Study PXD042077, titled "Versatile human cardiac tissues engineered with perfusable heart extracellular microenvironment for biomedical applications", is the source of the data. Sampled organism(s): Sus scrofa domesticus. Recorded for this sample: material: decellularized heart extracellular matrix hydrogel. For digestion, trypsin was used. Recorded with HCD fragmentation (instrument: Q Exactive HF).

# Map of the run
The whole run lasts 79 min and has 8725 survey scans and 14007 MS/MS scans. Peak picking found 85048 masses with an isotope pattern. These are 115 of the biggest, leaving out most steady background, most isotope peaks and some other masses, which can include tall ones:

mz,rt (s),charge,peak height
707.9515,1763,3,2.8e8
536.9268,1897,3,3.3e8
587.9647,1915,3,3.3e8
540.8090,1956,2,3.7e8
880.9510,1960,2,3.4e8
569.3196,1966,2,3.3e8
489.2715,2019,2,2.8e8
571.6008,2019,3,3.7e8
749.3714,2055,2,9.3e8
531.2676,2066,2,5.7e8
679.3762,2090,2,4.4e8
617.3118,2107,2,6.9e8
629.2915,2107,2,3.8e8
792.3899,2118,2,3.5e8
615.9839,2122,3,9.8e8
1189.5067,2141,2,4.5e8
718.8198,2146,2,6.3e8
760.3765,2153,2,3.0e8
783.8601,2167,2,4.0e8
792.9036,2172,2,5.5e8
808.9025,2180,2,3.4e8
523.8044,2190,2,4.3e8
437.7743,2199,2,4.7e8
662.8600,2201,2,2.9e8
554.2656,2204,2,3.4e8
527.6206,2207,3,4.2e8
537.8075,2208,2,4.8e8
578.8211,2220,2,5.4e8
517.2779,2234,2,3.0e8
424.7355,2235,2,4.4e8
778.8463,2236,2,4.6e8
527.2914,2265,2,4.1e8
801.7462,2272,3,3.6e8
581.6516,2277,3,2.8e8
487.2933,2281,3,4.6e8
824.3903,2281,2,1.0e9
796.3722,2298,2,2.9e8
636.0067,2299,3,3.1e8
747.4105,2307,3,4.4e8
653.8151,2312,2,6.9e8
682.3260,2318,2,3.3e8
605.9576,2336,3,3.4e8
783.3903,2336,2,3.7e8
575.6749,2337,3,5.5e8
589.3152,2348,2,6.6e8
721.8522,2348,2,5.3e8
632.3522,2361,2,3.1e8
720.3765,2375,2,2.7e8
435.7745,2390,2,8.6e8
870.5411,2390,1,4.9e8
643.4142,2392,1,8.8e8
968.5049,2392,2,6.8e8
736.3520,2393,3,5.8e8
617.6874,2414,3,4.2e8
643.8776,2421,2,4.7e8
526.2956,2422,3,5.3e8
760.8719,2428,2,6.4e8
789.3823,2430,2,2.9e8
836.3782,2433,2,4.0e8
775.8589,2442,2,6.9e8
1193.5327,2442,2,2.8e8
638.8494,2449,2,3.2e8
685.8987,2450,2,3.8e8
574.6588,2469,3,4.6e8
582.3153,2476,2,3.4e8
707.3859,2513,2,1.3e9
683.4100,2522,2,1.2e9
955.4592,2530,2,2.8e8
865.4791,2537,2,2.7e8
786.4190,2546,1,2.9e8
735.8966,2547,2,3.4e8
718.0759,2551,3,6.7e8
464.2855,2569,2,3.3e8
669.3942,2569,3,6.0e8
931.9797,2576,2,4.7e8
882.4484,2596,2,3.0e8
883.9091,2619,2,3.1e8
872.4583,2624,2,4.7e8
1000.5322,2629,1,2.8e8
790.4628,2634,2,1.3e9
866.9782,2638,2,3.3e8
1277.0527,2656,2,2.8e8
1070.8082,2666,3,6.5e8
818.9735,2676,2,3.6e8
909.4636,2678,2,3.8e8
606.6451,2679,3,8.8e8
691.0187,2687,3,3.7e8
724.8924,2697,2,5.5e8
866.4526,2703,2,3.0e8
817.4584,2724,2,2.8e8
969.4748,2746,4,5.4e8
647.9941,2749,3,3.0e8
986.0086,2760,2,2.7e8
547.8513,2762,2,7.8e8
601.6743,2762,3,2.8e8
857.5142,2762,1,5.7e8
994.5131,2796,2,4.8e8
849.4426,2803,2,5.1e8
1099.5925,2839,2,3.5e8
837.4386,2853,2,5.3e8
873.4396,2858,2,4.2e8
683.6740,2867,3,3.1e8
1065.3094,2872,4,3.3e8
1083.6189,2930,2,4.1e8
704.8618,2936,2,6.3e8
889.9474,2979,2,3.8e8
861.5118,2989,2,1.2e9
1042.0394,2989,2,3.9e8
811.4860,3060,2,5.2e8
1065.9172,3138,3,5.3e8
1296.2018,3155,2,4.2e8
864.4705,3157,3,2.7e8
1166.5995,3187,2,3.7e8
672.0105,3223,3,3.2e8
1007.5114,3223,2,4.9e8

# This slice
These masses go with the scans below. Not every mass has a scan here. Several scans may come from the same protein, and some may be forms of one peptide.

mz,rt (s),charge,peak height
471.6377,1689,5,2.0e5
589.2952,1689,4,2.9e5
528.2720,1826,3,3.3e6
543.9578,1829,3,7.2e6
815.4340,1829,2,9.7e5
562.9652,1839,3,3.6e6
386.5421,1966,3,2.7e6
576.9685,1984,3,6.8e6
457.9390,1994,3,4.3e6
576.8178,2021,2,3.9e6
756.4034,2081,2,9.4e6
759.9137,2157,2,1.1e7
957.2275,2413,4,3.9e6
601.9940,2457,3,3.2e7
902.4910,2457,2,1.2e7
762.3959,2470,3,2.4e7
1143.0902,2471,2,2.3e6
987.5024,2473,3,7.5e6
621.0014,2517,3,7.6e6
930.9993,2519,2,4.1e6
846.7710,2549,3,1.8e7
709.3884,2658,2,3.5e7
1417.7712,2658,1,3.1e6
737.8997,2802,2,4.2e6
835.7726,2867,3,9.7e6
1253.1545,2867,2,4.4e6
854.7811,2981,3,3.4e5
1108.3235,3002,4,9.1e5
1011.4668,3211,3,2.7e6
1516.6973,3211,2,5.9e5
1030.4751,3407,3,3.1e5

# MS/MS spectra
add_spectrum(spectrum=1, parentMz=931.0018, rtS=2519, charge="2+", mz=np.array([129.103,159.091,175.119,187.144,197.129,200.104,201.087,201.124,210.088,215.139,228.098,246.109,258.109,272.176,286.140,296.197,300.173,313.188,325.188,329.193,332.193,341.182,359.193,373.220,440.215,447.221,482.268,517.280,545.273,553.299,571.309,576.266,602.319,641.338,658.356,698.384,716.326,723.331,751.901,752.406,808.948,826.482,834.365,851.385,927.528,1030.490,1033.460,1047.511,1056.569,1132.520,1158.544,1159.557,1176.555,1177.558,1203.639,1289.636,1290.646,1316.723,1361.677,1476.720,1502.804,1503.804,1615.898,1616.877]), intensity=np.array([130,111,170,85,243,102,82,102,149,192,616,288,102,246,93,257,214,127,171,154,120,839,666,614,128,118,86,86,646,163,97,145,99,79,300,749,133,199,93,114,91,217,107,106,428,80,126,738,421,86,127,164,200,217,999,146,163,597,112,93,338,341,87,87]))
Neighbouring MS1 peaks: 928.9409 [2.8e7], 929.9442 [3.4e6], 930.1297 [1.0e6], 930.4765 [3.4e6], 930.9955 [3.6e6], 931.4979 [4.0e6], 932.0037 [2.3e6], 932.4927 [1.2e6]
Labelled peaks: 1203.639 is y10, 341.182 is b3-H2O, 698.384 is y6, 359.193 is b3, 545.273 is b4, 228.098 is b2-H2O, 373.220 is y3, 1316.723 is y11, 927.528 is y8, 1056.569 is y9, 1503.804 is y12 M+1, 1502.804 is y12, 658.356 is b5, 246.109 is b2, 272.176 is y2, 197.129 is int TL-H2O, 826.482 is y7, 300.173 is int LW, 215.139 is int TL, 175.119 is y1, 752.406 is y12^2+ M+1, 159.091 is W immonium, 602.319 is y10^2+, 751.901 is y12^2+, 1615.898 is y13, 517.280 is a4, 187.144 is int TL-CO
Proposed sequence: (+57.02)-STLWLFETKPLDTPR
Confidence in the match: 75%

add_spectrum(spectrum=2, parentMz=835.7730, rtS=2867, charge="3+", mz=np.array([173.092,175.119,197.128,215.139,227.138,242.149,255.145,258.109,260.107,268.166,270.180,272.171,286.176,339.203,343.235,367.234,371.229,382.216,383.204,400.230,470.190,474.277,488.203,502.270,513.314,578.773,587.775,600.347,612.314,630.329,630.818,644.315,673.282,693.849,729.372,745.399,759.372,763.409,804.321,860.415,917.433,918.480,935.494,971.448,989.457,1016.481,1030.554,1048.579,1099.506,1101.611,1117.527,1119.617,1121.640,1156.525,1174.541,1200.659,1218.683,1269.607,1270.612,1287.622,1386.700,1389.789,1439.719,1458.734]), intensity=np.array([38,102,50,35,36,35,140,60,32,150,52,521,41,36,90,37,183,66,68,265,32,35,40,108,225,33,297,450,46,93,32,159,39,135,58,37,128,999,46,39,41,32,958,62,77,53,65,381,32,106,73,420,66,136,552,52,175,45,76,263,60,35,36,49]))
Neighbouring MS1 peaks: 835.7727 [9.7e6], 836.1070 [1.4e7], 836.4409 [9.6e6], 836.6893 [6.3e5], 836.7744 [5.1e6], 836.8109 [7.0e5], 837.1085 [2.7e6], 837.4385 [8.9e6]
Labelled peaks: 763.409 is y6, 935.494 is y8, 1174.541 is b11, 272.171 is y2, 600.347 is y5, 1119.617 is y10, 1048.579 is y9, 400.230 is y3, 1287.622 is b12, 513.314 is y4, 371.229 is b4, 1218.683 is y11, 268.166 is int ALT-H2O, 255.145 is y2-NH3, 1156.525 is b11-H2O, 759.372 is b7, 502.270 is b5, 1101.611 is y10-H2O, 175.119 is y1, 630.329 is b6, 343.235 is a4, 989.457 is b9, 1117.527 is b10, 383.204 is y3-NH3, 971.448 is b9-H2O, 1386.700 is b13, 258.109 is int QE, 270.180 is int GLV, 197.128 is int LT-H2O, 612.314 is b6-H2O, 1269.607 is b12-H2O, 286.176 is int ALT, 860.415 is b8, 173.092 is int TA, 745.399 is y6-H2O, 339.203 is int LQP, 1439.719 is b14-H2O, 242.149 is int LQ, 215.139 is int LT, 474.277 is a5, 260.107 is int MQ, 1099.506 is b10-H2O
Proposed sequence: TGLVMQETEQGLVALTAYSLQPR
Confidence in the match: 98%

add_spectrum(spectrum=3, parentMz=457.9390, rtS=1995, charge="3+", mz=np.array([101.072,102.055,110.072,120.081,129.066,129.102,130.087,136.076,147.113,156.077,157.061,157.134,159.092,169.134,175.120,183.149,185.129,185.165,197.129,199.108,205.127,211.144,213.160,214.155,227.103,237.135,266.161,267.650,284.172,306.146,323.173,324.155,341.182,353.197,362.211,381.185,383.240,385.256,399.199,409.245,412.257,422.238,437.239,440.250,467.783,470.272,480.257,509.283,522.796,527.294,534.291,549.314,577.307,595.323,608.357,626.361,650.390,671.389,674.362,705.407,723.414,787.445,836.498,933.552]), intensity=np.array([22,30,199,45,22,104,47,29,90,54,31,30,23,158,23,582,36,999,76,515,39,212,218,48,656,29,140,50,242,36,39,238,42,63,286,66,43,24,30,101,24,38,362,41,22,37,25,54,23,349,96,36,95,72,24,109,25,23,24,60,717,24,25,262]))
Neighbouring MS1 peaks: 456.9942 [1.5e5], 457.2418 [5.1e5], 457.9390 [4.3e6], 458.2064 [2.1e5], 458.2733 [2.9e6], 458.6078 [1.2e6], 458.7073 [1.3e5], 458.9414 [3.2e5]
Labelled peaks: 185.165 is a2, 723.414 is y7, 227.103 is int PE, 183.149 is int IP-CO, 199.108 is int PE-CO, 437.239 is int IPEP, 527.294 is y5, 362.211 is y7^2+, 933.552 is y9, 284.172 is y2, 324.155 is int PEP, 213.160 is b2, 211.144 is int IP, 110.072 is H immonium, 169.134 is int PV-CO, 266.161 is y2-H2O, 626.361 is y6, 129.102 is y1-H2O, 534.291 is int PEPIP, 577.307 is int PVGSVH, 147.113 is y1, 197.129 is int PV, 381.185 is int GSVH, 705.407 is y7-H2O, 509.283 is y5-H2O, 130.087 is y1-NH3, 383.240 is y3, 341.182 is int PVGS, 440.250 is int PVGSV, 470.272 is y4, 306.146 is int PEP-H2O, 102.055 is E immonium, 237.135 is int VH, 836.498 is y8, 608.357 is y6-H2O, 522.796 is y10-H2O^2+
Proposed sequence: VIPEPIPVGSVHK
Confidence in the match: 99%

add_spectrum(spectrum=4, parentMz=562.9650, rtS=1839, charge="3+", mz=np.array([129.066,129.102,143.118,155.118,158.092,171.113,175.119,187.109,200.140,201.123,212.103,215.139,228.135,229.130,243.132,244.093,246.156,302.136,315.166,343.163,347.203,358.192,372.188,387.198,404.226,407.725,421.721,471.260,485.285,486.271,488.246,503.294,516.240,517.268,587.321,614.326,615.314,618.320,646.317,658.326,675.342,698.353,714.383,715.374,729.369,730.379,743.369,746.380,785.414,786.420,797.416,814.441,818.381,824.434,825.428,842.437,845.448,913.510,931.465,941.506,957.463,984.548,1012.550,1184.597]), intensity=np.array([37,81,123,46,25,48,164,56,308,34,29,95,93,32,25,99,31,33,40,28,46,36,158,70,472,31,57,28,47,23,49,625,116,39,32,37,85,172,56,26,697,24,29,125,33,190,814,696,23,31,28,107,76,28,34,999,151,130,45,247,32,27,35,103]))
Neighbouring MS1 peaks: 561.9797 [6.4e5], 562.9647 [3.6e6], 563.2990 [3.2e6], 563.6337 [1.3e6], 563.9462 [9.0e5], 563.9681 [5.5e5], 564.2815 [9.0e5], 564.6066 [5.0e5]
Labelled peaks: 842.437 is b7, 743.369 is b6, 675.342 is y7, 746.380 is y8, 503.294 is y5, 404.226 is y4, 200.140 is a2, 941.506 is b8, 730.379 is y14^2+, 618.320 is y6, 175.119 is y1, 372.188 is b6^2+, 845.448 is y9, 913.510 is a8, 715.374 is a6, 143.118 is int VA-CO, 516.240 is int TREE, 814.441 is a7, 1184.597 is b11, 244.093 is int AGD, 215.139 is int IT, 228.135 is b2, 387.198 is y4-NH3, 421.721 is b7^2+, 171.113 is int VA, 485.285 is b4, 347.203 is y3, 129.066 is int AG, 614.326 is b5, 1012.550 is b9, 229.130 is y2-NH3, 246.156 is y2, 343.163 is int VAGD, 824.434 is b7-H2O, 471.260 is b8^2+, 984.548 is a9, 158.092 is y1-NH3, 486.271 is y5-NH3
Proposed sequence: (+57.02)-GITREEVVAGDVGTAR
Confidence in the match: 70%

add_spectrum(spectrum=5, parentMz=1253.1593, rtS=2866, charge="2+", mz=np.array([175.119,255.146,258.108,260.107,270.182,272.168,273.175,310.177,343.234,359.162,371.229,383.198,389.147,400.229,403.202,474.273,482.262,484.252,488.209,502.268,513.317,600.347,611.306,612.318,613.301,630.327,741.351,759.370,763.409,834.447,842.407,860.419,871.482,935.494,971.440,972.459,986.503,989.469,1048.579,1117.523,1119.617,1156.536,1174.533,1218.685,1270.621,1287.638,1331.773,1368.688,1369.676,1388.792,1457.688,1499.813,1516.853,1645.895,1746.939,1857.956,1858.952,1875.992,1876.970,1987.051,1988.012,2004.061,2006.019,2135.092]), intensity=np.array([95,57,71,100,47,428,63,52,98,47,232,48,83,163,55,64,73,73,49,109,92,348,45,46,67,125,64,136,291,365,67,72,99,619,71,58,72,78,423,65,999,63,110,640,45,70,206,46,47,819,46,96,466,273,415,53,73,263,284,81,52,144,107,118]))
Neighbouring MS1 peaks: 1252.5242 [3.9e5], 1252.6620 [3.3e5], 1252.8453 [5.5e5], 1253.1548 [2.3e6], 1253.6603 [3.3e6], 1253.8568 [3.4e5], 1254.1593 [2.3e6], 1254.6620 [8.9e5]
Same neutral mass as scan 2, at another charge and at about the same time. Recurring here: that scan's y3, y4, y5, y6, y8, y9, y10 and y11.
Labelled peaks: 1119.617 is y10, 1388.792 is y13, 1218.685 is y11, 935.494 is y8, 1516.853 is y14, 272.168 is y2, 1048.579 is y9, 1746.939 is y16, 834.447 is y7, 600.347 is y5, 763.409 is y6, 1645.895 is y15, 1875.992 is y17, 371.229 is b4, 1331.773 is y12, 400.229 is y3, 2004.061 is y18, 759.370 is b7, 630.327 is b6, 2135.092 is y19, 1174.533 is b11, 502.268 is b5, 260.107 is int MQ, 343.234 is a4, 1499.813 is y14-NH3, 175.119 is y1, 513.317 is y4, 389.147 is int MQE, 989.469 is b9, 1858.952 is y17-NH3, 484.252 is b5-H2O, 860.419 is b8, 258.108 is int QE, 971.440 is b9-H2O, 1287.638 is b12, 842.407 is b8-H2O, 613.301 is b6-NH3, 1117.523 is b10, 474.273 is a5, 741.351 is b7-H2O, 1156.536 is b11-H2O, 255.146 is y2-NH3, 1857.956 is y17-H2O, 383.198 is y3-NH3, 270.182 is int GLV, 1369.676 is b13-NH3, 1368.688 is b13-H2O, 612.318 is b6-H2O
Proposed sequence: TGLVMQETEQGLVALTAYSLQPR
Confidence in the match: 99%

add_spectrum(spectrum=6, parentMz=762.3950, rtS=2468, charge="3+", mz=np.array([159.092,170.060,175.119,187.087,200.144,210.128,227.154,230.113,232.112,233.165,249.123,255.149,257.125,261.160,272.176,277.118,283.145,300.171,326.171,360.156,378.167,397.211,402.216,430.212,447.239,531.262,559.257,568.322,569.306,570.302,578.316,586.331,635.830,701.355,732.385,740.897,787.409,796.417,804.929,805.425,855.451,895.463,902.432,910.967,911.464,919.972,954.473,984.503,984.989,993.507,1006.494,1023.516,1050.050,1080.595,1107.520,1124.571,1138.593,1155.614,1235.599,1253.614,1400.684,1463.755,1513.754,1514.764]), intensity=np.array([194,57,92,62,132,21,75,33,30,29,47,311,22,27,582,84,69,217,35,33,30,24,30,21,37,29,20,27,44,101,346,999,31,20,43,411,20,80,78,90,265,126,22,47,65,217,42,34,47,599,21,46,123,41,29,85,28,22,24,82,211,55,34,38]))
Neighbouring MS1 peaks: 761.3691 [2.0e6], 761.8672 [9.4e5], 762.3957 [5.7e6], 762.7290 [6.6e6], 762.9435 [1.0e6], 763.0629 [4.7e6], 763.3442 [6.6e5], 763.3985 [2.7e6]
Labelled peaks: 586.331 is y5, 993.507 is y17^2+, 272.176 is a2, 740.897 is y13^2+, 578.316 is y10^2+, 855.451 is y15^2+, 300.171 is b2, 919.972 is y16^2+, 159.092 is W immonium, 1050.050 is y18^2+, 175.119 is y1, 805.425 is y14^2+ M+1, 277.118 is int FE, 1253.614 is y11-NH3, 796.417 is y14-NH3^2+, 804.929 is y14^2+, 911.464 is y16-NH3^2+, 1463.755 is y13-NH3, 984.989 is y17-NH3^2+, 249.123 is int FE-CO, 910.967 is y16-H2O^2+, 569.306 is y5-NH3, 732.385 is y13-NH3^2+, 954.473 is y8-NH3, 447.239 is b3, 326.171 is int PLD, 984.503 is y17-H2O^2+, 360.156 is int FET-H2O, 230.113 is int TQ, 635.830 is y11^2+, 378.167 is int FET, 233.165 is int LF-CO, 1138.593 is y10-NH3, 261.160 is int LF, 568.322 is y5-H2O, 397.211 is int PLDA, 1155.614 is y10, 1006.494 is b17^2+, 701.355 is y6
Proposed sequence: WLFETQPLDAINRDPSQVR
Confidence in the match: 99%

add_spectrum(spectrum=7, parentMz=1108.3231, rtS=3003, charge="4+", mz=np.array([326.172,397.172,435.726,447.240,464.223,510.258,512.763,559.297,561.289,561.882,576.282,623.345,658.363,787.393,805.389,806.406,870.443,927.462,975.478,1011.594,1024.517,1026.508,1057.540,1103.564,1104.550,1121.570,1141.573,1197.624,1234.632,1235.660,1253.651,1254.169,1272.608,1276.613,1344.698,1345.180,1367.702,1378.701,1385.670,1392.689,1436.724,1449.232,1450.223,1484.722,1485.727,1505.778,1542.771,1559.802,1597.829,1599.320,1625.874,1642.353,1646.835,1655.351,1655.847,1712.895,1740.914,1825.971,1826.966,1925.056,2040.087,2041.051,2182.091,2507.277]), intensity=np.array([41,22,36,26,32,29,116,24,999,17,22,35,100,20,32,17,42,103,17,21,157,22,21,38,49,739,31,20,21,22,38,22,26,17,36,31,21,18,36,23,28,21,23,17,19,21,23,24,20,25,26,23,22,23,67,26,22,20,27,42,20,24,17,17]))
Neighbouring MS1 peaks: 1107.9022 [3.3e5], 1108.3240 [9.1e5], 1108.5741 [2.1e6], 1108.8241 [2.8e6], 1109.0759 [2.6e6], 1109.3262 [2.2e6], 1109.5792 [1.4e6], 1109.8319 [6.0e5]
Labelled peaks: 561.289 is y10^2+, 1121.570 is y10, 1024.517 is y9, 512.763 is y9^2+, 927.462 is y8, 658.363 is y5, 1655.847 is b28^2+ M+1, 1104.550 is y10-NH3, 870.443 is y7, 1925.056 is b16, 326.172 is int PLD, 1103.564 is y10-H2O, 435.726 is y7^2+, 805.389 is b6, 510.258 is int PSPDL, 1826.966 is b15 M+1, 1712.895 is b14, 447.240 is b3, 1559.802 is y14, 559.297 is y4, 1542.771 is y14-NH3, 1655.351 is b28^2+, 1642.353 is y29-NH3^2+, 397.172 is int PSPD, 576.282 is b4, 1646.835 is y15, 1234.632 is y11, 2040.087 is b17, 1825.971 is b15, 1197.624 is b20-H2O^2+
Proposed sequence: WIFETQPLDAIREILVDEKDFQPSPDLIPPGPDVQQQR
Confidence in the match: 90%

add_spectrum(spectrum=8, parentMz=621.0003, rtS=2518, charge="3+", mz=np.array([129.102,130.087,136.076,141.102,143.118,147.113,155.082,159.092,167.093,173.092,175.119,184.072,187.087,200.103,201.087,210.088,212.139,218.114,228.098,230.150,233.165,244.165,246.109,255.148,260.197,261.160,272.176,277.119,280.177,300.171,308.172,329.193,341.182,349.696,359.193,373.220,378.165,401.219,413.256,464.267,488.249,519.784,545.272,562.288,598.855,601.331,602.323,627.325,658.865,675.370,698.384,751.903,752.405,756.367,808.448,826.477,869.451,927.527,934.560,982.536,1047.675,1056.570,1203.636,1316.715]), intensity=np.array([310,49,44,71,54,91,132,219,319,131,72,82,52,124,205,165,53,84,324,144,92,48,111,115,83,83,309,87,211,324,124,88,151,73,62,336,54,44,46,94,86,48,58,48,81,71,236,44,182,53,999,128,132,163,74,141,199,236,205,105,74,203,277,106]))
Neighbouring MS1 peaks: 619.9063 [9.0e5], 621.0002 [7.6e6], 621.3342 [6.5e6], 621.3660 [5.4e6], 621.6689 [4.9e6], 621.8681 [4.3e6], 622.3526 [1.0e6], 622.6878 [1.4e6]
Labelled peaks: 698.384 is y6, 373.220 is y3, 228.098 is b2-H2O, 300.171 is int LW, 272.176 is y2, 1203.636 is y10, 602.323 is y10^2+, 927.527 is y8, 159.092 is W immonium, 1056.570 is y9, 658.865 is y11^2+, 341.182 is b3-H2O, 230.150 is int TK, 826.477 is y7, 752.405 is y12^2+ M+1, 751.903 is y12^2+, 255.148 is y2-NH3, 246.109 is b2, 1316.715 is y11, 464.267 is y8^2+, 233.165 is int LF-CO, 277.119 is int FE, 488.249 is y4, 218.114 is a2, 261.160 is int LF, 808.448 is y13^2+, 349.696 is y6^2+, 175.119 is y1, 601.331 is y5, 359.193 is b3, 545.272 is b4, 378.165 is int FET, 212.139 is int TK-H2O, 519.784 is y9-H2O^2+, 413.256 is int LWL, 401.219 is int TLW
Proposed sequence: (+57.02)-STLWLFETKPLDTPR
Confidence in the match: 70%

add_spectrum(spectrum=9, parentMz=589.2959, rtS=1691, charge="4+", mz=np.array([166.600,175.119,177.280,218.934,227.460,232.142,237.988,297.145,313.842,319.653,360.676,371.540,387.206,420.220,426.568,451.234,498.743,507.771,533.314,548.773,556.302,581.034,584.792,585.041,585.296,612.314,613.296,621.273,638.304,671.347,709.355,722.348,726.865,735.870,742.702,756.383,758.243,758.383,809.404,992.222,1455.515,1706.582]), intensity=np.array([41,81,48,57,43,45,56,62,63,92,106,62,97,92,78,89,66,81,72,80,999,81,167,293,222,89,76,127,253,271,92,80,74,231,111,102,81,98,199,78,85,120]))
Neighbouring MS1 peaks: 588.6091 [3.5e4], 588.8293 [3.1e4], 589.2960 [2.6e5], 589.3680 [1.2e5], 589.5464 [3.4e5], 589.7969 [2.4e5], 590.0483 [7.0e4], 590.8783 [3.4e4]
Labelled peaks: 556.302 is y11^2+, 585.041 is prec-NH3^4+, 671.347 is y13^2+, 638.304 is b5, 735.870 is y14^2+, 585.296 is prec-NH3^4+ M+1, 809.404 is y15^2+, 584.792 is prec-H2O^4+, 621.273 is b5-NH3, 742.702 is y20^3+, 360.676 is b6-NH3^2+, 756.383 is y8-NH3, 387.206 is y8^2+, 319.653 is b5^2+, 451.234 is y9^2+, 175.119 is y1, 507.771 is y10^2+, 726.865 is y14-H2O^2+, 232.142 is y2
Proposed sequence: QTDRHVFETEPLQGSGRPSGR
Confidence in the match: 99%

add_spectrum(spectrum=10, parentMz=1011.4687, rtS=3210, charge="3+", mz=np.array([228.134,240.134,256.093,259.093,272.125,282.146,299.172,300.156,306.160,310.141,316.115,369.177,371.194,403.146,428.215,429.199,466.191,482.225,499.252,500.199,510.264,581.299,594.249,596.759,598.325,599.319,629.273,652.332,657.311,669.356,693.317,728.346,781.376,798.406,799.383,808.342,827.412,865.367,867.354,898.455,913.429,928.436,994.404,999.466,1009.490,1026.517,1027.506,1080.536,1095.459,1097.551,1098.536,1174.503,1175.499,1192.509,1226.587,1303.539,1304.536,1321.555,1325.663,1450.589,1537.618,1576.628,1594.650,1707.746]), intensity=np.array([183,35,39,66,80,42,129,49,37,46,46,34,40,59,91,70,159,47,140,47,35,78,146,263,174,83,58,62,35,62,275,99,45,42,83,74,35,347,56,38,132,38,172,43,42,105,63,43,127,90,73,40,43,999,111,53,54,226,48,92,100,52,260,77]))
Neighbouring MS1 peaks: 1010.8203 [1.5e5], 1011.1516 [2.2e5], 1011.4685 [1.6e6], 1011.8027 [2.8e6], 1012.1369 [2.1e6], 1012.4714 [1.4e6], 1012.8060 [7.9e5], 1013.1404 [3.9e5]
Labelled peaks: 1192.509 is y10, 865.367 is y7, 693.317 is y5, 596.759 is y10^2+, 1594.650 is y14, 1321.555 is y11, 228.134 is b2, 598.325 is b6, 994.404 is y8, 466.191 is y3, 594.249 is y4, 499.252 is b5, 913.429 is b9, 299.172 is b3, 1095.459 is y9, 1226.587 is b12, 1026.517 is b10, 1537.618 is y13, 1450.589 is y12, 428.215 is b4, 1097.551 is b11, 272.125 is int AEA, 581.299 is b6-NH3, 1707.746 is y15, 808.342 is y6, 429.199 is int AEDL, 259.093 is int EE, 669.356 is b7, 652.332 is b7-NH3, 403.146 is int GSEE, 1304.536 is y11-NH3, 1303.539 is y11-H2O, 1576.628 is y14-H2O, 300.156 is int EAV, 1325.663 is b13, 482.225 is b5-NH3, 500.199 is int PTEGD, 316.115 is int AED, 781.376 is b8-NH3, 1175.499 is y10-H2O M+1, 282.146 is b3-NH3, 1009.490 is b10-NH3, 798.406 is b8, 1174.503 is y10-H2O, 371.194 is int AEAV, 306.160 is y2
Proposed sequence: NLAEAVAEDLAEVLGSEEPTEGDVQC(+57.02)MR
Confidence in the match: 99%

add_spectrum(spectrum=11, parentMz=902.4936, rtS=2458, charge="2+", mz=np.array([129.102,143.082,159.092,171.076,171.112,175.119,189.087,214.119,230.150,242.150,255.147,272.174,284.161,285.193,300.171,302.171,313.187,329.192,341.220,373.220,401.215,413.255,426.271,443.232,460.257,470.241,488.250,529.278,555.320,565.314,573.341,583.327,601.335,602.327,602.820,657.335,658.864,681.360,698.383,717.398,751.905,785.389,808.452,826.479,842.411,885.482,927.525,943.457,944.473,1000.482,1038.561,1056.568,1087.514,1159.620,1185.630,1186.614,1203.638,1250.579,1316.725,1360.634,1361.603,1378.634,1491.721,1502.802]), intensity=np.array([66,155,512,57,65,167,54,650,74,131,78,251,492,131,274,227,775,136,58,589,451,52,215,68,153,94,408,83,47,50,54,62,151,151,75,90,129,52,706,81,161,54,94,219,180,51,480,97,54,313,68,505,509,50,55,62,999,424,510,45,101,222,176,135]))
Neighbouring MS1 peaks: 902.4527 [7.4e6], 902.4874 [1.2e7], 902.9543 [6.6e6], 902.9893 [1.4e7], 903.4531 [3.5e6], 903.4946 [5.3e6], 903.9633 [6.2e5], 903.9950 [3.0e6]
Labelled peaks: 1203.638 is b10, 698.383 is y6, 373.220 is y3, 159.092 is W immonium, 1316.725 is b11, 1056.568 is y9, 284.161 is b3-H2O, 927.525 is y8, 488.250 is b4, 300.171 is int LW, 272.174 is y2, 302.171 is b3, 826.479 is y7, 175.119 is y1, 751.905 is y12^2+, 460.257 is a4, 601.335 is b5, 602.327 is b10^2+, 1502.802 is y12, 658.864 is b11^2+, 808.452 is y13^2+, 470.241 is b4-H2O, 255.147 is y2-NH3, 230.150 is int TK, 1038.561 is y9-H2O, 583.327 is b5-H2O, 1186.614 is b10-NH3, 171.076 is b2-H2O, 1185.630 is b10-H2O, 573.341 is a5, 189.087 is b2, 413.255 is int LWL, 681.360 is y6-NH3
Proposed sequence: STLWLFETKPLDTPR
Confidence in the match: 90%

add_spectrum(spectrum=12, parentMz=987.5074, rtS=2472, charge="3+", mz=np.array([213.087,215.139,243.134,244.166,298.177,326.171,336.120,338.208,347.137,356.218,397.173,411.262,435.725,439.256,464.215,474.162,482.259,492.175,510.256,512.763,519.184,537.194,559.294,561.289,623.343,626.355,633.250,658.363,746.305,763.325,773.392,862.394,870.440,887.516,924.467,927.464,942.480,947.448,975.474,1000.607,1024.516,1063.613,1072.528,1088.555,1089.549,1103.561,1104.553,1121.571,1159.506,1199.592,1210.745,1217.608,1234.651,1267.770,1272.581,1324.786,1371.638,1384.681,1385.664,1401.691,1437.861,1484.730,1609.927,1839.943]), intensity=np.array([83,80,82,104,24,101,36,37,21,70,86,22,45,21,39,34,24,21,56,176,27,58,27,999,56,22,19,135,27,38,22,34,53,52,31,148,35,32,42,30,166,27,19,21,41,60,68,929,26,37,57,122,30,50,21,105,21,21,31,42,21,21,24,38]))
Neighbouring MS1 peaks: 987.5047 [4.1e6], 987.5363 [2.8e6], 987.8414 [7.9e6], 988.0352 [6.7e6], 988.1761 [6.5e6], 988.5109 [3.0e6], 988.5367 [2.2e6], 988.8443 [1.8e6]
Against scan 7, this peptide measures about 1469.76 Da lighter. The peaks in common include scan 7's y7, y7^2+, y8, y9, y9^2+, y10, y10^2+ and y11. Shifted by that mass: scan 7's b14 to 243.134 (b2 here), b15 to 356.218 (b3 here).
Labelled peaks: 561.289 is y10^2+, 1121.571 is y10, 512.763 is y9^2+, 1024.516 is y9, 927.464 is y8, 658.363 is y5, 1217.608 is b10, 326.171 is int PDL, 397.173 is int PSPD, 213.087 is int PD, 243.134 is b2, 215.139 is a2, 356.218 is b3, 1104.553 is y10-NH3, 1103.561 is y10-H2O, 623.343 is int PSPDLI, 510.256 is int PSPDL, 870.440 is y7, 435.725 is y7^2+, 1401.691 is b12, 1089.549 is b9, 464.215 is int PPGPD, 1839.943 is b16, 1199.592 is b10-H2O, 338.208 is b3-H2O, 942.480 is b8, 924.467 is b8-H2O, 1234.651 is y11, 559.294 is y4, 773.392 is y6, 439.256 is int PDLI, 1072.528 is b9-NH3
Proposed sequence: EILVDEKDFQPSPDLIPPGPDVQQQR
Confidence in the match: 99%

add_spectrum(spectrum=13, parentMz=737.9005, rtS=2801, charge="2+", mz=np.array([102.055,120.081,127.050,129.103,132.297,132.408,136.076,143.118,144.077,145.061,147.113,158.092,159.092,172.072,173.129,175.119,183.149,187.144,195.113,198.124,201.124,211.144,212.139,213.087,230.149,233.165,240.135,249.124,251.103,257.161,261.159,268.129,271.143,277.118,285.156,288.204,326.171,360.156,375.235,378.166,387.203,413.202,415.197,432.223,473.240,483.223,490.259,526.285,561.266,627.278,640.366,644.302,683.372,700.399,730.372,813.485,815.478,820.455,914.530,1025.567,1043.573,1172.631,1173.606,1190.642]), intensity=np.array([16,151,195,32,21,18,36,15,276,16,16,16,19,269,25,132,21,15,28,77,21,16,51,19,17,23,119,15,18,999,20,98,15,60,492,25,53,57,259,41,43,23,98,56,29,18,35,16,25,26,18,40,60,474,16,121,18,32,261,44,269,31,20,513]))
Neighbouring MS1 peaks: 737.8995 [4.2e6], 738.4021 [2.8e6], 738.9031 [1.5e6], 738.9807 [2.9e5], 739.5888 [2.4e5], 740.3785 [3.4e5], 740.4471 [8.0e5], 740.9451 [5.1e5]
Labelled peaks: 257.161 is a2, 1190.642 is y10, 285.156 is b2, 700.399 is y6, 144.077 is a1, 172.072 is b1, 1043.573 is y9, 914.530 is y8, 375.235 is y3, 120.081 is F immonium, 175.119 is y1, 813.485 is y7, 268.129 is b2-NH3, 415.197 is b3-NH3, 683.372 is y6-NH3, 277.118 is int FE, 360.156 is int FET-H2O, 432.223 is b3, 326.171 is int PLD, 1025.567 is y9-H2O, 378.166 is int FET, 644.302 is b5-H2O, 490.259 is y4, 1172.631 is y10-H2O, 473.240 is y4-NH3, 173.129 is int SI-CO, 288.204 is y2, 561.266 is b4, 233.165 is int LF-CO, 413.202 is int PLDS, 183.149 is int LP-CO, 201.124 is int SI, 1173.606 is y10-NH3, 261.159 is int LF, 102.055 is E immonium, 211.144 is int LP, 526.285 is int PLDSI, 158.092 is y1-NH3, 249.124 is int FE-CO
Proposed sequence: (+57.02)-NLFETLPLDSIR
Confidence in the match: 80%

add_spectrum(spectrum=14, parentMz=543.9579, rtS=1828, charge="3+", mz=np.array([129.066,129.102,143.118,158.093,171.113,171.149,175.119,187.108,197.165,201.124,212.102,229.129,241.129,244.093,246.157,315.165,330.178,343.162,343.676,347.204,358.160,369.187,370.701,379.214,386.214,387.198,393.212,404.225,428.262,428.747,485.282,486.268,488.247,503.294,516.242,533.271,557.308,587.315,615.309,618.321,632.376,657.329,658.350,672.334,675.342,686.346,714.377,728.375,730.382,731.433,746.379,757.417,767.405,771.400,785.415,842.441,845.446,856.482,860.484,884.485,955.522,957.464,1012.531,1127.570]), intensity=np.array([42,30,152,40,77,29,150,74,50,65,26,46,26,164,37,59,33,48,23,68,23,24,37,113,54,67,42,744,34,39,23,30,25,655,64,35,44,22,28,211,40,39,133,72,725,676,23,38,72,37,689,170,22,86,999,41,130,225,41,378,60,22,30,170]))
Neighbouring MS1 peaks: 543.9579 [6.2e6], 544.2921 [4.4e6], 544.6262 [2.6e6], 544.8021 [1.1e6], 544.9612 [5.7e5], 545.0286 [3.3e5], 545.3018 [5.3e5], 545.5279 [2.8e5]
Labelled peaks: 785.415 is b7, 404.225 is y4, 675.342 is y7, 746.379 is y8, 686.346 is b6, 503.294 is y5, 884.485 is b8, 618.321 is y6, 757.417 is a7, 1127.570 is b11, 244.093 is int AGD, 143.118 is a2, 175.119 is y1, 658.350 is a6, 845.446 is y9, 171.113 is b2, 730.382 is y14^2+, 347.204 is y3, 387.198 is y4-NH3, 516.242 is int TREE, 955.522 is b9, 386.214 is y4-H2O, 343.162 is int VAGD, 229.129 is y2-NH3, 557.308 is b5, 393.212 is b7^2+, 129.066 is int AG, 158.093 is y1-NH3, 657.329 is y7-H2O, 728.375 is b15^2+, 246.157 is y2, 428.262 is b4, 330.178 is y3-NH3, 486.268 is y5-NH3, 343.676 is b6^2+, 358.160 is int EEV, 485.282 is y5-H2O, 767.405 is b7-H2O
Proposed sequence: GITREEVVAGDVGTAR
Confidence in the match: 99%

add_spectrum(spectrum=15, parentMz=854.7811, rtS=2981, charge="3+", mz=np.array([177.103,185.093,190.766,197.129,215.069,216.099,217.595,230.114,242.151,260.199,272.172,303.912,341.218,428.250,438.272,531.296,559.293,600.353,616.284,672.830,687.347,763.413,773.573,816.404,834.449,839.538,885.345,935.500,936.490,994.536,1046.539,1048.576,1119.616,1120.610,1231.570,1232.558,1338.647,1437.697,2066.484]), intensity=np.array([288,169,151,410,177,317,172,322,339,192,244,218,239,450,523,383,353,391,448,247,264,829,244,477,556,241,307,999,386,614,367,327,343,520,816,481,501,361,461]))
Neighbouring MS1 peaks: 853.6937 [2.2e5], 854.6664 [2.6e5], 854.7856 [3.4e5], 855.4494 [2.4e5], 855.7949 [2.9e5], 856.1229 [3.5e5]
Relative to scan 5, this peptide measures about 57.02 Da heavier. Shared peaks include scan 5's y2, y5, y6, y7, y8, y9 and y10. Shifted by that mass: scan 5's b4 to 428.250, b5 to 559.293, b6 to 687.347, b7 to 816.404, b11 to 1231.570.
Labelled peaks: 935.500 is y8, 763.413 is y6, 1231.570 is b11, 834.449 is y7, 816.404 is b7, 428.250 is b4, 600.353 is y5, 531.296 is a5, 559.293 is b5, 1119.616 is y10, 242.151 is int LQ, 1048.576 is y9, 216.099 is b2, 687.347 is b6, 272.172 is y2, 341.218 is int GLVA
Proposed sequence: (+57.02)-TGLVMQETEQGLVALTAYSLQPR
Confidence in the match: 70%

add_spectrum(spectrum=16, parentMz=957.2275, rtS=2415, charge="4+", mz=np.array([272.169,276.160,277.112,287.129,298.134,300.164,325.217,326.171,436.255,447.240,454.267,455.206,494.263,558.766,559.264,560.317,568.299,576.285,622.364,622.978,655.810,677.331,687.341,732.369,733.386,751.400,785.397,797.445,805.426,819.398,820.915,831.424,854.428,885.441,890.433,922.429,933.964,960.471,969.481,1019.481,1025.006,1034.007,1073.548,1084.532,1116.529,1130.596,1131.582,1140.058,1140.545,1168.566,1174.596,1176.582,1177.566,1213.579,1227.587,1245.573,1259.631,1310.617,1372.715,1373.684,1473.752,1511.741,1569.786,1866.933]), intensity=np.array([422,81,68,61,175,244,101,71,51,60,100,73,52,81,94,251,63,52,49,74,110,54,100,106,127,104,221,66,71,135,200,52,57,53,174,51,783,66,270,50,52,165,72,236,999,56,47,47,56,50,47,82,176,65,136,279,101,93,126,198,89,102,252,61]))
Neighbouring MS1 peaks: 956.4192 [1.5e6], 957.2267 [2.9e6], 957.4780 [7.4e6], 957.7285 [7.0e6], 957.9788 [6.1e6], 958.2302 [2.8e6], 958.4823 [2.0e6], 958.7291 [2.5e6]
Labelled peaks: 1116.529 is y11, 933.964 is y18^2+, 1245.573 is y12, 969.481 is y19^2+, 1569.786 is y15, 560.317 is y5, 1084.532 is y21^2+, 785.397 is y15^2+, 820.915 is y16^2+, 1373.684 is y13, 890.433 is y9, 1034.007 is y20^2+, 1227.587 is y24^2+, 819.398 is y8, 1372.715 is b11, 732.369 is y7, 1259.631 is b10, 454.267 is int KPLD, 687.341 is y13^2+, 559.264 is y11^2+ M+1, 1473.752 is b12, 558.766 is y11^2+, 622.978 is y18^3+, 805.426 is b6, 326.171 is int PLD, 960.471 is y19-H2O^2+, 568.299 is int PLDEL, 1866.933 is y18, 447.240 is b3, 1130.596 is b9, 677.331 is b5, 885.441 is y17^2+, 494.263 is int PEAPV, 1025.006 is y20-H2O^2+, 576.285 is b4, 1168.566 is b21-H2O^2+, 1019.481 is y10, 1140.058 is y22-NH3^2+
Proposed sequence: WLFETKPLDELTGQTEAPEAPVKEPEASGDVQGTR
Confidence in the match: 99%

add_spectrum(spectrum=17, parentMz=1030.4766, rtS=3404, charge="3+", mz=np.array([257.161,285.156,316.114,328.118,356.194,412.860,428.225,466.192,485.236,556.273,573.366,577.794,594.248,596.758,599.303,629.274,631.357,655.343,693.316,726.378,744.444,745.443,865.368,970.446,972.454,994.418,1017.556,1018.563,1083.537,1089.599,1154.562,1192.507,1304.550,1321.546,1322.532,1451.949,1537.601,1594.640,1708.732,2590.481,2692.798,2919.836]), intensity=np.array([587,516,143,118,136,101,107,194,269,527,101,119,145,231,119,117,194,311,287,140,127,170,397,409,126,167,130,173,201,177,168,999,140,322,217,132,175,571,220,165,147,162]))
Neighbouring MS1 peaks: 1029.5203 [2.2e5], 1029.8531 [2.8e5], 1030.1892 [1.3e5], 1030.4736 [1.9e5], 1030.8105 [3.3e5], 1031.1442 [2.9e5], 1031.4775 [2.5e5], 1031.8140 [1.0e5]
Relative to scan 10, the neutral mass is about 57.02 Da heavier. Shared peaks include that scan's y4, y5, y7, y8, y10, y10^2+, y11 and y14. Shifted by that mass: that scan's b2 to 285.156, b3 to 356.194, b4 to 485.236, b5 to 556.273, b6 to 655.343.
Labelled peaks: 1192.507 is y10, 257.161 is a2, 1594.640 is y14, 556.273 is b5, 285.156 is b2, 970.446 is b9, 865.368 is y7, 1321.546 is y11, 655.343 is b6, 693.316 is y5, 485.236 is b4, 596.758 is y10^2+, 1083.537 is b10, 466.192 is y3, 1154.562 is b11, 994.418 is y8, 594.248 is y4, 316.114 is int AED, 726.378 is b7, 356.194 is b3
Proposed sequence: (+57.02)-NLAEAVAEDLAEVLGSEEPTEGDVQC(+57.02)MR
Confidence in the match: 75%

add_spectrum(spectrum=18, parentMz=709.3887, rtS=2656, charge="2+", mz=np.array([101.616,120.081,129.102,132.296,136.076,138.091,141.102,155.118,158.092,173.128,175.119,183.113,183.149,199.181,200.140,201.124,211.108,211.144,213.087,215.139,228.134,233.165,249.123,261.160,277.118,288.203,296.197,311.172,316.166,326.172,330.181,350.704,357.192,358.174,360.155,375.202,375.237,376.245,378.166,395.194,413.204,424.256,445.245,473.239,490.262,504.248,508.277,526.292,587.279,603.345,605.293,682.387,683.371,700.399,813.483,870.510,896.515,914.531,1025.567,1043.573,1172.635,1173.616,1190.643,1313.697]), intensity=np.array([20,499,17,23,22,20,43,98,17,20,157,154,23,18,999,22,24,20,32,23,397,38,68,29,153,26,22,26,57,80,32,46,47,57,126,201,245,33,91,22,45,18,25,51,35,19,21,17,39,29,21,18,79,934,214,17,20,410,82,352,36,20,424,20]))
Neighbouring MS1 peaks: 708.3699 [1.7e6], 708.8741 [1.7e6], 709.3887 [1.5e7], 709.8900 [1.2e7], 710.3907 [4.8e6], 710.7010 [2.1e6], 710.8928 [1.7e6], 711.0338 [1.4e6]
Labelled peaks: 200.140 is a2, 700.399 is y6, 120.081 is F immonium, 1190.643 is y10, 914.531 is y8, 228.134 is b2, 1043.573 is y9, 375.237 is y3, 813.483 is y7, 375.202 is b3, 175.119 is y1, 183.113 is int SI-H2O, 277.118 is int FE, 360.155 is int FET-H2O, 378.166 is int FET, 1025.567 is y9-H2O, 326.172 is int PLD, 683.371 is y6-NH3, 249.123 is int FE-CO, 358.174 is b3-NH3, 473.239 is y4-NH3, 357.192 is b3-H2O, 350.704 is y6^2+, 413.204 is int PLDS, 587.279 is b5-H2O, 233.165 is int LF-CO, 1172.635 is y10-H2O, 490.262 is y4, 261.160 is int LF, 603.345 is y5, 288.203 is y2, 211.108 is b2-NH3, 183.149 is int LP-CO, 215.139 is int TL, 201.124 is int SI, 605.293 is b5, 173.128 is int SI-CO, 211.144 is int LP, 896.515 is y8-H2O, 1173.616 is y10-NH3, 504.248 is b4, 682.387 is y6-H2O, 158.092 is y1-NH3
Proposed sequence: NLFETLPLDSIR
Confidence in the match: 99%

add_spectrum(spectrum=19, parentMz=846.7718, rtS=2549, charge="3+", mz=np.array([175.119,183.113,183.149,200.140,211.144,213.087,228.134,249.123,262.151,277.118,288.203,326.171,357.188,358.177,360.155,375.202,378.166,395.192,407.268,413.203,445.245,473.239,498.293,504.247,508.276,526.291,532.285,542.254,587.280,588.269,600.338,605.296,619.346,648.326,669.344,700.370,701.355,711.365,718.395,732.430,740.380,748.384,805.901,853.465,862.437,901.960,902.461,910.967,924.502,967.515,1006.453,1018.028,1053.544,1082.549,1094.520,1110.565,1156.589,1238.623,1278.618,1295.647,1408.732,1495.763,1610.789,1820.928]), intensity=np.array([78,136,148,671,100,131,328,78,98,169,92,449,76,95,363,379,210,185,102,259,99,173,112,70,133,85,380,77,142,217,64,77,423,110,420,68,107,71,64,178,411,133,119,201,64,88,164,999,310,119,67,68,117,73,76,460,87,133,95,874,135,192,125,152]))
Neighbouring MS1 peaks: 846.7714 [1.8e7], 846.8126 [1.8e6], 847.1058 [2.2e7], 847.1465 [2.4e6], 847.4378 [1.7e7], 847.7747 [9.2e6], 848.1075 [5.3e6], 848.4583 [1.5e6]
Labelled peaks: 910.967 is y18^2+, 1295.647 is y13, 200.140 is a2, 1110.565 is y11, 326.171 is y6-H2O^2+, 669.344 is y6, 740.380 is y7, 532.285 is y5, 375.202 is b3, 360.155 is int FET-H2O, 228.134 is b2, 924.502 is y9, 413.203 is int PLDS, 588.269 is b5-NH3, 378.166 is int FET, 853.465 is y8, 1495.763 is y15, 277.118 is int FE, 902.461 is y18-NH3^2+, 1820.928 is y18, 183.149 is int LP-CO, 587.280 is b5-H2O, 1408.732 is y14, 748.384 is y15^2+, 1238.623 is y12, 1610.789 is y16, 967.515 is y19^2+, 805.901 is y16^2+, 1053.544 is y10, 648.326 is y13^2+, 701.355 is b6-NH3, 211.144 is int LP, 262.151 is y2, 1278.618 is y13-NH3, 358.177 is b3-NH3, 901.960 is y18-H2O^2+, 526.291 is int PLDSI, 249.123 is int FE-CO, 175.119 is y1, 605.296 is b5, 357.188 is b3-H2O, 1082.549 is y21^2+, 504.247 is b4, 700.370 is b6-H2O, 1018.028 is y20^2+, 862.437 is y17^2+
Proposed sequence: NLFETLPLDSIGQGEALAHGNVSR
Confidence in the match: 99%

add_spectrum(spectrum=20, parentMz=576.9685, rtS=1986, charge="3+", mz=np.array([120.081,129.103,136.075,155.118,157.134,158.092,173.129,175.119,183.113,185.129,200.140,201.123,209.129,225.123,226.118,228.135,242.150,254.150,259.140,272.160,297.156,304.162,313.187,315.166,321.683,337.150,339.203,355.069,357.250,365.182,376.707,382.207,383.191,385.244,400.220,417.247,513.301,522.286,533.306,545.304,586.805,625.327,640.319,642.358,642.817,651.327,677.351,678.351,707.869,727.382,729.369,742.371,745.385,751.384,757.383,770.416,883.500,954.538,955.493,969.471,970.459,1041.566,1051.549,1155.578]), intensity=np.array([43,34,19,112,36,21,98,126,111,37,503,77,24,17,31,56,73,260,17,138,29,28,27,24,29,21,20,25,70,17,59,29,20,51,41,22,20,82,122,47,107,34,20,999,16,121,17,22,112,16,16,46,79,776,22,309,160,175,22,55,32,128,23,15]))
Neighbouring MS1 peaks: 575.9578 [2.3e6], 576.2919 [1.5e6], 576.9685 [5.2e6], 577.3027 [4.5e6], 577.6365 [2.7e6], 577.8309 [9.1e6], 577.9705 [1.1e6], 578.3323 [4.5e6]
Labelled peaks: 751.384 is y14^2+, 200.140 is a2, 175.119 is y1, 533.306 is y5, 651.327 is y12^2+, 707.869 is y13^2+, 586.805 is y11^2+, 522.286 is y10^2+, 745.385 is y7, 228.135 is b2, 297.156 is b3-H2O, 315.166 is b3, 955.493 is y9-NH3, 158.092 is y1-NH3, 259.140 is y2-NH3, 642.817 is y12-NH3^2+, 1155.578 is y11-NH3
Proposed sequence: (+57.02)-GISLEEAARPDVSATR
Confidence in the match: 70%

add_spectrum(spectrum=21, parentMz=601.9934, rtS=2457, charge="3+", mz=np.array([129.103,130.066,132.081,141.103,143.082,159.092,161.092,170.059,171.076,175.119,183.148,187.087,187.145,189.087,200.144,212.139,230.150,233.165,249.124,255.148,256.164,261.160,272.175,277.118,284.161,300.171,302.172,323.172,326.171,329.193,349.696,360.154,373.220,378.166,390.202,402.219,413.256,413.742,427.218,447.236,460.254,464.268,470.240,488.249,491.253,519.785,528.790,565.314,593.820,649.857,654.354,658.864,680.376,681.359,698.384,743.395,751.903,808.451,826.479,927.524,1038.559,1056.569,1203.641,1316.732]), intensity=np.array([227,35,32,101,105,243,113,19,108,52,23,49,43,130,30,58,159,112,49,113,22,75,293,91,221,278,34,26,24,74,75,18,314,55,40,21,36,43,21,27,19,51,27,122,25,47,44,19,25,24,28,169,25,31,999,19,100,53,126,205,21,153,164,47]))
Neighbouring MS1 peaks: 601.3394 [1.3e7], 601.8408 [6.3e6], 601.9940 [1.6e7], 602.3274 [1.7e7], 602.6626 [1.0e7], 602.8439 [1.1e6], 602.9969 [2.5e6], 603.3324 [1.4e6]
The same neutral mass as scan 11, in a different charge state and at about the same time. Shared peaks include that scan's y2, y3, y6, y7, y8, y9, y12^2+ and y13^2+.
Labelled peaks: 698.384 is y6, 373.220 is y3, 272.175 is y2, 300.171 is int LW, 159.092 is W immonium, 284.161 is b3-H2O, 927.524 is y8, 658.864 is b11^2+, 1203.641 is b10, 230.150 is int TK, 1056.569 is y9, 189.087 is b2, 826.479 is y7, 488.249 is b4, 255.148 is y2-NH3, 161.092 is a2, 233.165 is int LF-CO, 171.076 is b2-H2O, 751.903 is y12^2+, 277.118 is int FE, 261.160 is int LF, 349.696 is y6^2+, 212.139 is int TK-H2O, 378.166 is int FET, 808.451 is y13^2+, 175.119 is y1, 464.268 is y8^2+, 249.124 is int FE-CO, 1316.732 is b11, 519.785 is y9-H2O^2+, 528.790 is y9^2+, 413.742 is y7^2+, 390.202 is int LFE, 413.256 is int LWL, 302.172 is b3, 681.359 is y6-NH3, 447.236 is int WLF, 470.240 is b4-H2O, 593.820 is b10-NH3^2+, 491.253 is int LFET, 680.376 is y6-H2O, 326.171 is int PLD, 649.857 is b11-H2O^2+, 427.218 is int PLDT, 1038.559 is y9-H2O, 460.254 is a4, 743.395 is y12-NH3^2+, 360.154 is int FET-H2O
Proposed sequence: STLWLFETKPLDTPR
Confidence in the match: 99%

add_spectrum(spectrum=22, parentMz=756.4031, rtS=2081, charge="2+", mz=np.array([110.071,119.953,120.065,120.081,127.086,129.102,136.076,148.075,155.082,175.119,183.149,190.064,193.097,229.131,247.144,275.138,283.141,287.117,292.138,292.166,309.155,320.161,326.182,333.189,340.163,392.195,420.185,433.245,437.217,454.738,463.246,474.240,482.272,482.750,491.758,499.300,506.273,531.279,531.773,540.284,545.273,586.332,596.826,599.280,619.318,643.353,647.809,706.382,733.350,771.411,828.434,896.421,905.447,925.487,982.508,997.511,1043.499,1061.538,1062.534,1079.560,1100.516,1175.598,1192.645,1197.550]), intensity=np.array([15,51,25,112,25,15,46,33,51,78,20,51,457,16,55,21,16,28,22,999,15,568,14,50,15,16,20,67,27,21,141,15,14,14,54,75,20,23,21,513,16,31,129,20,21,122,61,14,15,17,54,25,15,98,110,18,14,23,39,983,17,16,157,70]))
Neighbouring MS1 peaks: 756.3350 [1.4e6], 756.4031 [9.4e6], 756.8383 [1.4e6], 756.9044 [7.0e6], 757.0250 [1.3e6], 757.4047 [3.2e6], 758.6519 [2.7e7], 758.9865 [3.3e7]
Labelled peaks: 292.166 is a2, 1079.560 is y11, 320.161 is b2, 540.284 is y11^2+, 193.097 is a1, 1192.645 is y12, 463.246 is y9^2+, 596.826 is y12^2+, 643.353 is y6, 982.508 is y10, 925.487 is y9, 175.119 is y1, 499.300 is y4, 433.245 is b3, 828.434 is y8, 491.758 is y10^2+, 155.082 is int PG, 136.076 is Y immonium, 1062.534 is y11-NH3, 586.332 is y5, 437.217 is int PGPGQ, 127.086 is int PG-CO, 531.279 is y11-H2O^2+, 531.773 is y11-NH3^2+, 454.738 is y9-NH3^2+, 771.411 is y7, 283.141 is int PGQ, 340.163 is int GPGQ, 309.155 is int PGPG, 482.272 is y4-NH3, 482.750 is y10-H2O^2+
Proposed sequence: (+57.02)-YVLPGPGQGSPQVR
Confidence in the match: 65%

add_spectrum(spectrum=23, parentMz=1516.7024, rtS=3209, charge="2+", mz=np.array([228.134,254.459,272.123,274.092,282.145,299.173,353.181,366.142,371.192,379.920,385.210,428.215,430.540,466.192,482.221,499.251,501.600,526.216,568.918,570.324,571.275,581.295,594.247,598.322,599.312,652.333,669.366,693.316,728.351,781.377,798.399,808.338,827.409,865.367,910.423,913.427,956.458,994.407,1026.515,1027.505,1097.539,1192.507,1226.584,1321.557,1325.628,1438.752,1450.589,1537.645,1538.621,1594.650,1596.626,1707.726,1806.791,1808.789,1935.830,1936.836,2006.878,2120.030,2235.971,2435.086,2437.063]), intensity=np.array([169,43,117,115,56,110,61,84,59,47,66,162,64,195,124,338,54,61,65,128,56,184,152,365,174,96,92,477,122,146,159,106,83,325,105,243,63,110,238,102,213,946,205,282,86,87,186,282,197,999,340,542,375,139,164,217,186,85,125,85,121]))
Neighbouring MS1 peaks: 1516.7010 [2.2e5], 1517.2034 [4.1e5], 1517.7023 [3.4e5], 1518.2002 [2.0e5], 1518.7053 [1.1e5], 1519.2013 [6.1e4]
The same neutral mass as scan 10, at another charge and at about the same time. The peaks in common include that scan's y7, y8, y10, y11, y12, y13, y14 and y15.
Labelled peaks: 1594.650 is y14, 1192.507 is y10, 1707.726 is y15, 693.316 is y5, 1806.791 is y16, 598.322 is b6, 499.251 is b5, 865.367 is y7, 1537.645 is y13, 1321.557 is y11, 913.427 is b9, 1026.515 is b10, 1936.836 is y17 M+1, 1097.539 is b11, 1226.584 is b12, 466.192 is y3, 2006.878 is y18, 1450.589 is y12, 581.295 is b6-NH3, 228.134 is b2, 1935.830 is y17, 428.215 is b4, 798.399 is b8, 594.247 is y4, 781.377 is b8-NH3, 570.324 is a6, 482.221 is b5-NH3, 272.123 is int AEA, 299.173 is b3, 994.407 is y8, 808.338 is y6, 652.333 is b7-NH3, 669.366 is b7, 1438.752 is b14, 2435.086 is y22, 385.210 is int LAEA, 371.192 is int AEAV, 282.145 is b3-NH3
Proposed sequence: NLAEAVAEDLAEVLGSEEPTEGDVQC(+57.02)MR
Confidence in the match: 99%

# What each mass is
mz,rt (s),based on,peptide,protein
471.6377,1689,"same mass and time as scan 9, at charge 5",QTDRHVFETEPLQGSGRPSGR,XIRP1
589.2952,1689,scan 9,QTDRHVFETEPLQGSGRPSGR,XIRP1
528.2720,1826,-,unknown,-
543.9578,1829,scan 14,GITREEVVAGDVGTAR,XIRP1
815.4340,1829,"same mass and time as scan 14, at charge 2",GITREEVVAGDVGTAR,XIRP1
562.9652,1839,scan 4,(+57.02)-GITREEVVAGDVGTAR (uncertain),"XIRP1, if the peptide is right"
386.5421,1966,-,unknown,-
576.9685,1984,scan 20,(+57.02)-GISLEEAARPDVSATR (uncertain),"XIRP1, if the peptide is right"
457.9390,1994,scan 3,VIPEPIPVGSVHK,XIRP1
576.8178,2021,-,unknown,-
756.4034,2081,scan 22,(+57.02)-YVLPGPGQGSPQVR (uncertain),"XIRP1, if the peptide is right"
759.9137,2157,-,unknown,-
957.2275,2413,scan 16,WLFETKPLDELTGQTEAPEAPVKEPEASGDVQGTR,XIRP1
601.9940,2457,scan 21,STLWLFETKPLDTPR,XIRP1
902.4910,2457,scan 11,STLWLFETKPLDTPR,XIRP1
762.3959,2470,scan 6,WLFETQPLDAINRDPSQVR,XIRP1
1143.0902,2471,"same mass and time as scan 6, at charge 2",WLFETQPLDAINRDPSQVR,XIRP1
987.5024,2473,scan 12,EILVDEKDFQPSPDLIPPGPDVQQQR,XIRP1
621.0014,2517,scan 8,(+57.02)-STLWLFETKPLDTPR (uncertain),"XIRP1, if the peptide is right"
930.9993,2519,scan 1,(+57.02)-STLWLFETKPLDTPR (uncertain),"XIRP1, if the peptide is right"
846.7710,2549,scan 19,NLFETLPLDSIGQGEALAHGNVSR,XIRP1
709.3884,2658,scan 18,NLFETLPLDSIR,a variant or close relative of XIRP1
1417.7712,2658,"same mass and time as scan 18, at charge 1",NLFETLPLDSIR,a variant or close relative of XIRP1
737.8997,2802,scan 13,(+57.02)-NLFETLPLDSIR (uncertain),"a variant or close relative of XIRP1, if the peptide is right"
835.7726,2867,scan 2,TGLVMQETEQGLVALTAYSLQPR,XIRP1
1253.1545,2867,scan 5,TGLVMQETEQGLVALTAYSLQPR,XIRP1
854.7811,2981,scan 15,(+57.02)-TGLVMQETEQGLVALTAYSLQPR (uncertain),"XIRP1, if the peptide is right"
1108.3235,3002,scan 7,WIFETQPLDAIREILVDEKDFQPSPDLIPPGPDVQQQR,XIRP1
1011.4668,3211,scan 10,NLAEAVAEDLAEVLGSEEPTEGDVQC(+57.02)MR,XIRP1
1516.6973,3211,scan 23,NLAEAVAEDLAEVLGSEEPTEGDVQC(+57.02)MR,XIRP1
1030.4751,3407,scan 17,(+57.02)-NLAEAVAEDLAEVLGSEEPTEGDVQC(+57.02)MR (uncertain),"XIRP1, if the peptide is right"

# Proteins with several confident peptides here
- Scans 2, 3, 5, 6, 7, 9, 10, 11, 12, 14, 16, 18, 19, 21 and 23: 12 peptides of Xin actin binding repeat containing 1 (XIRP1, A0A8D1GT57) or of its close relatives. Scans 1, 4, 8, 13, 15, 17, 20 and 22 may belong here too.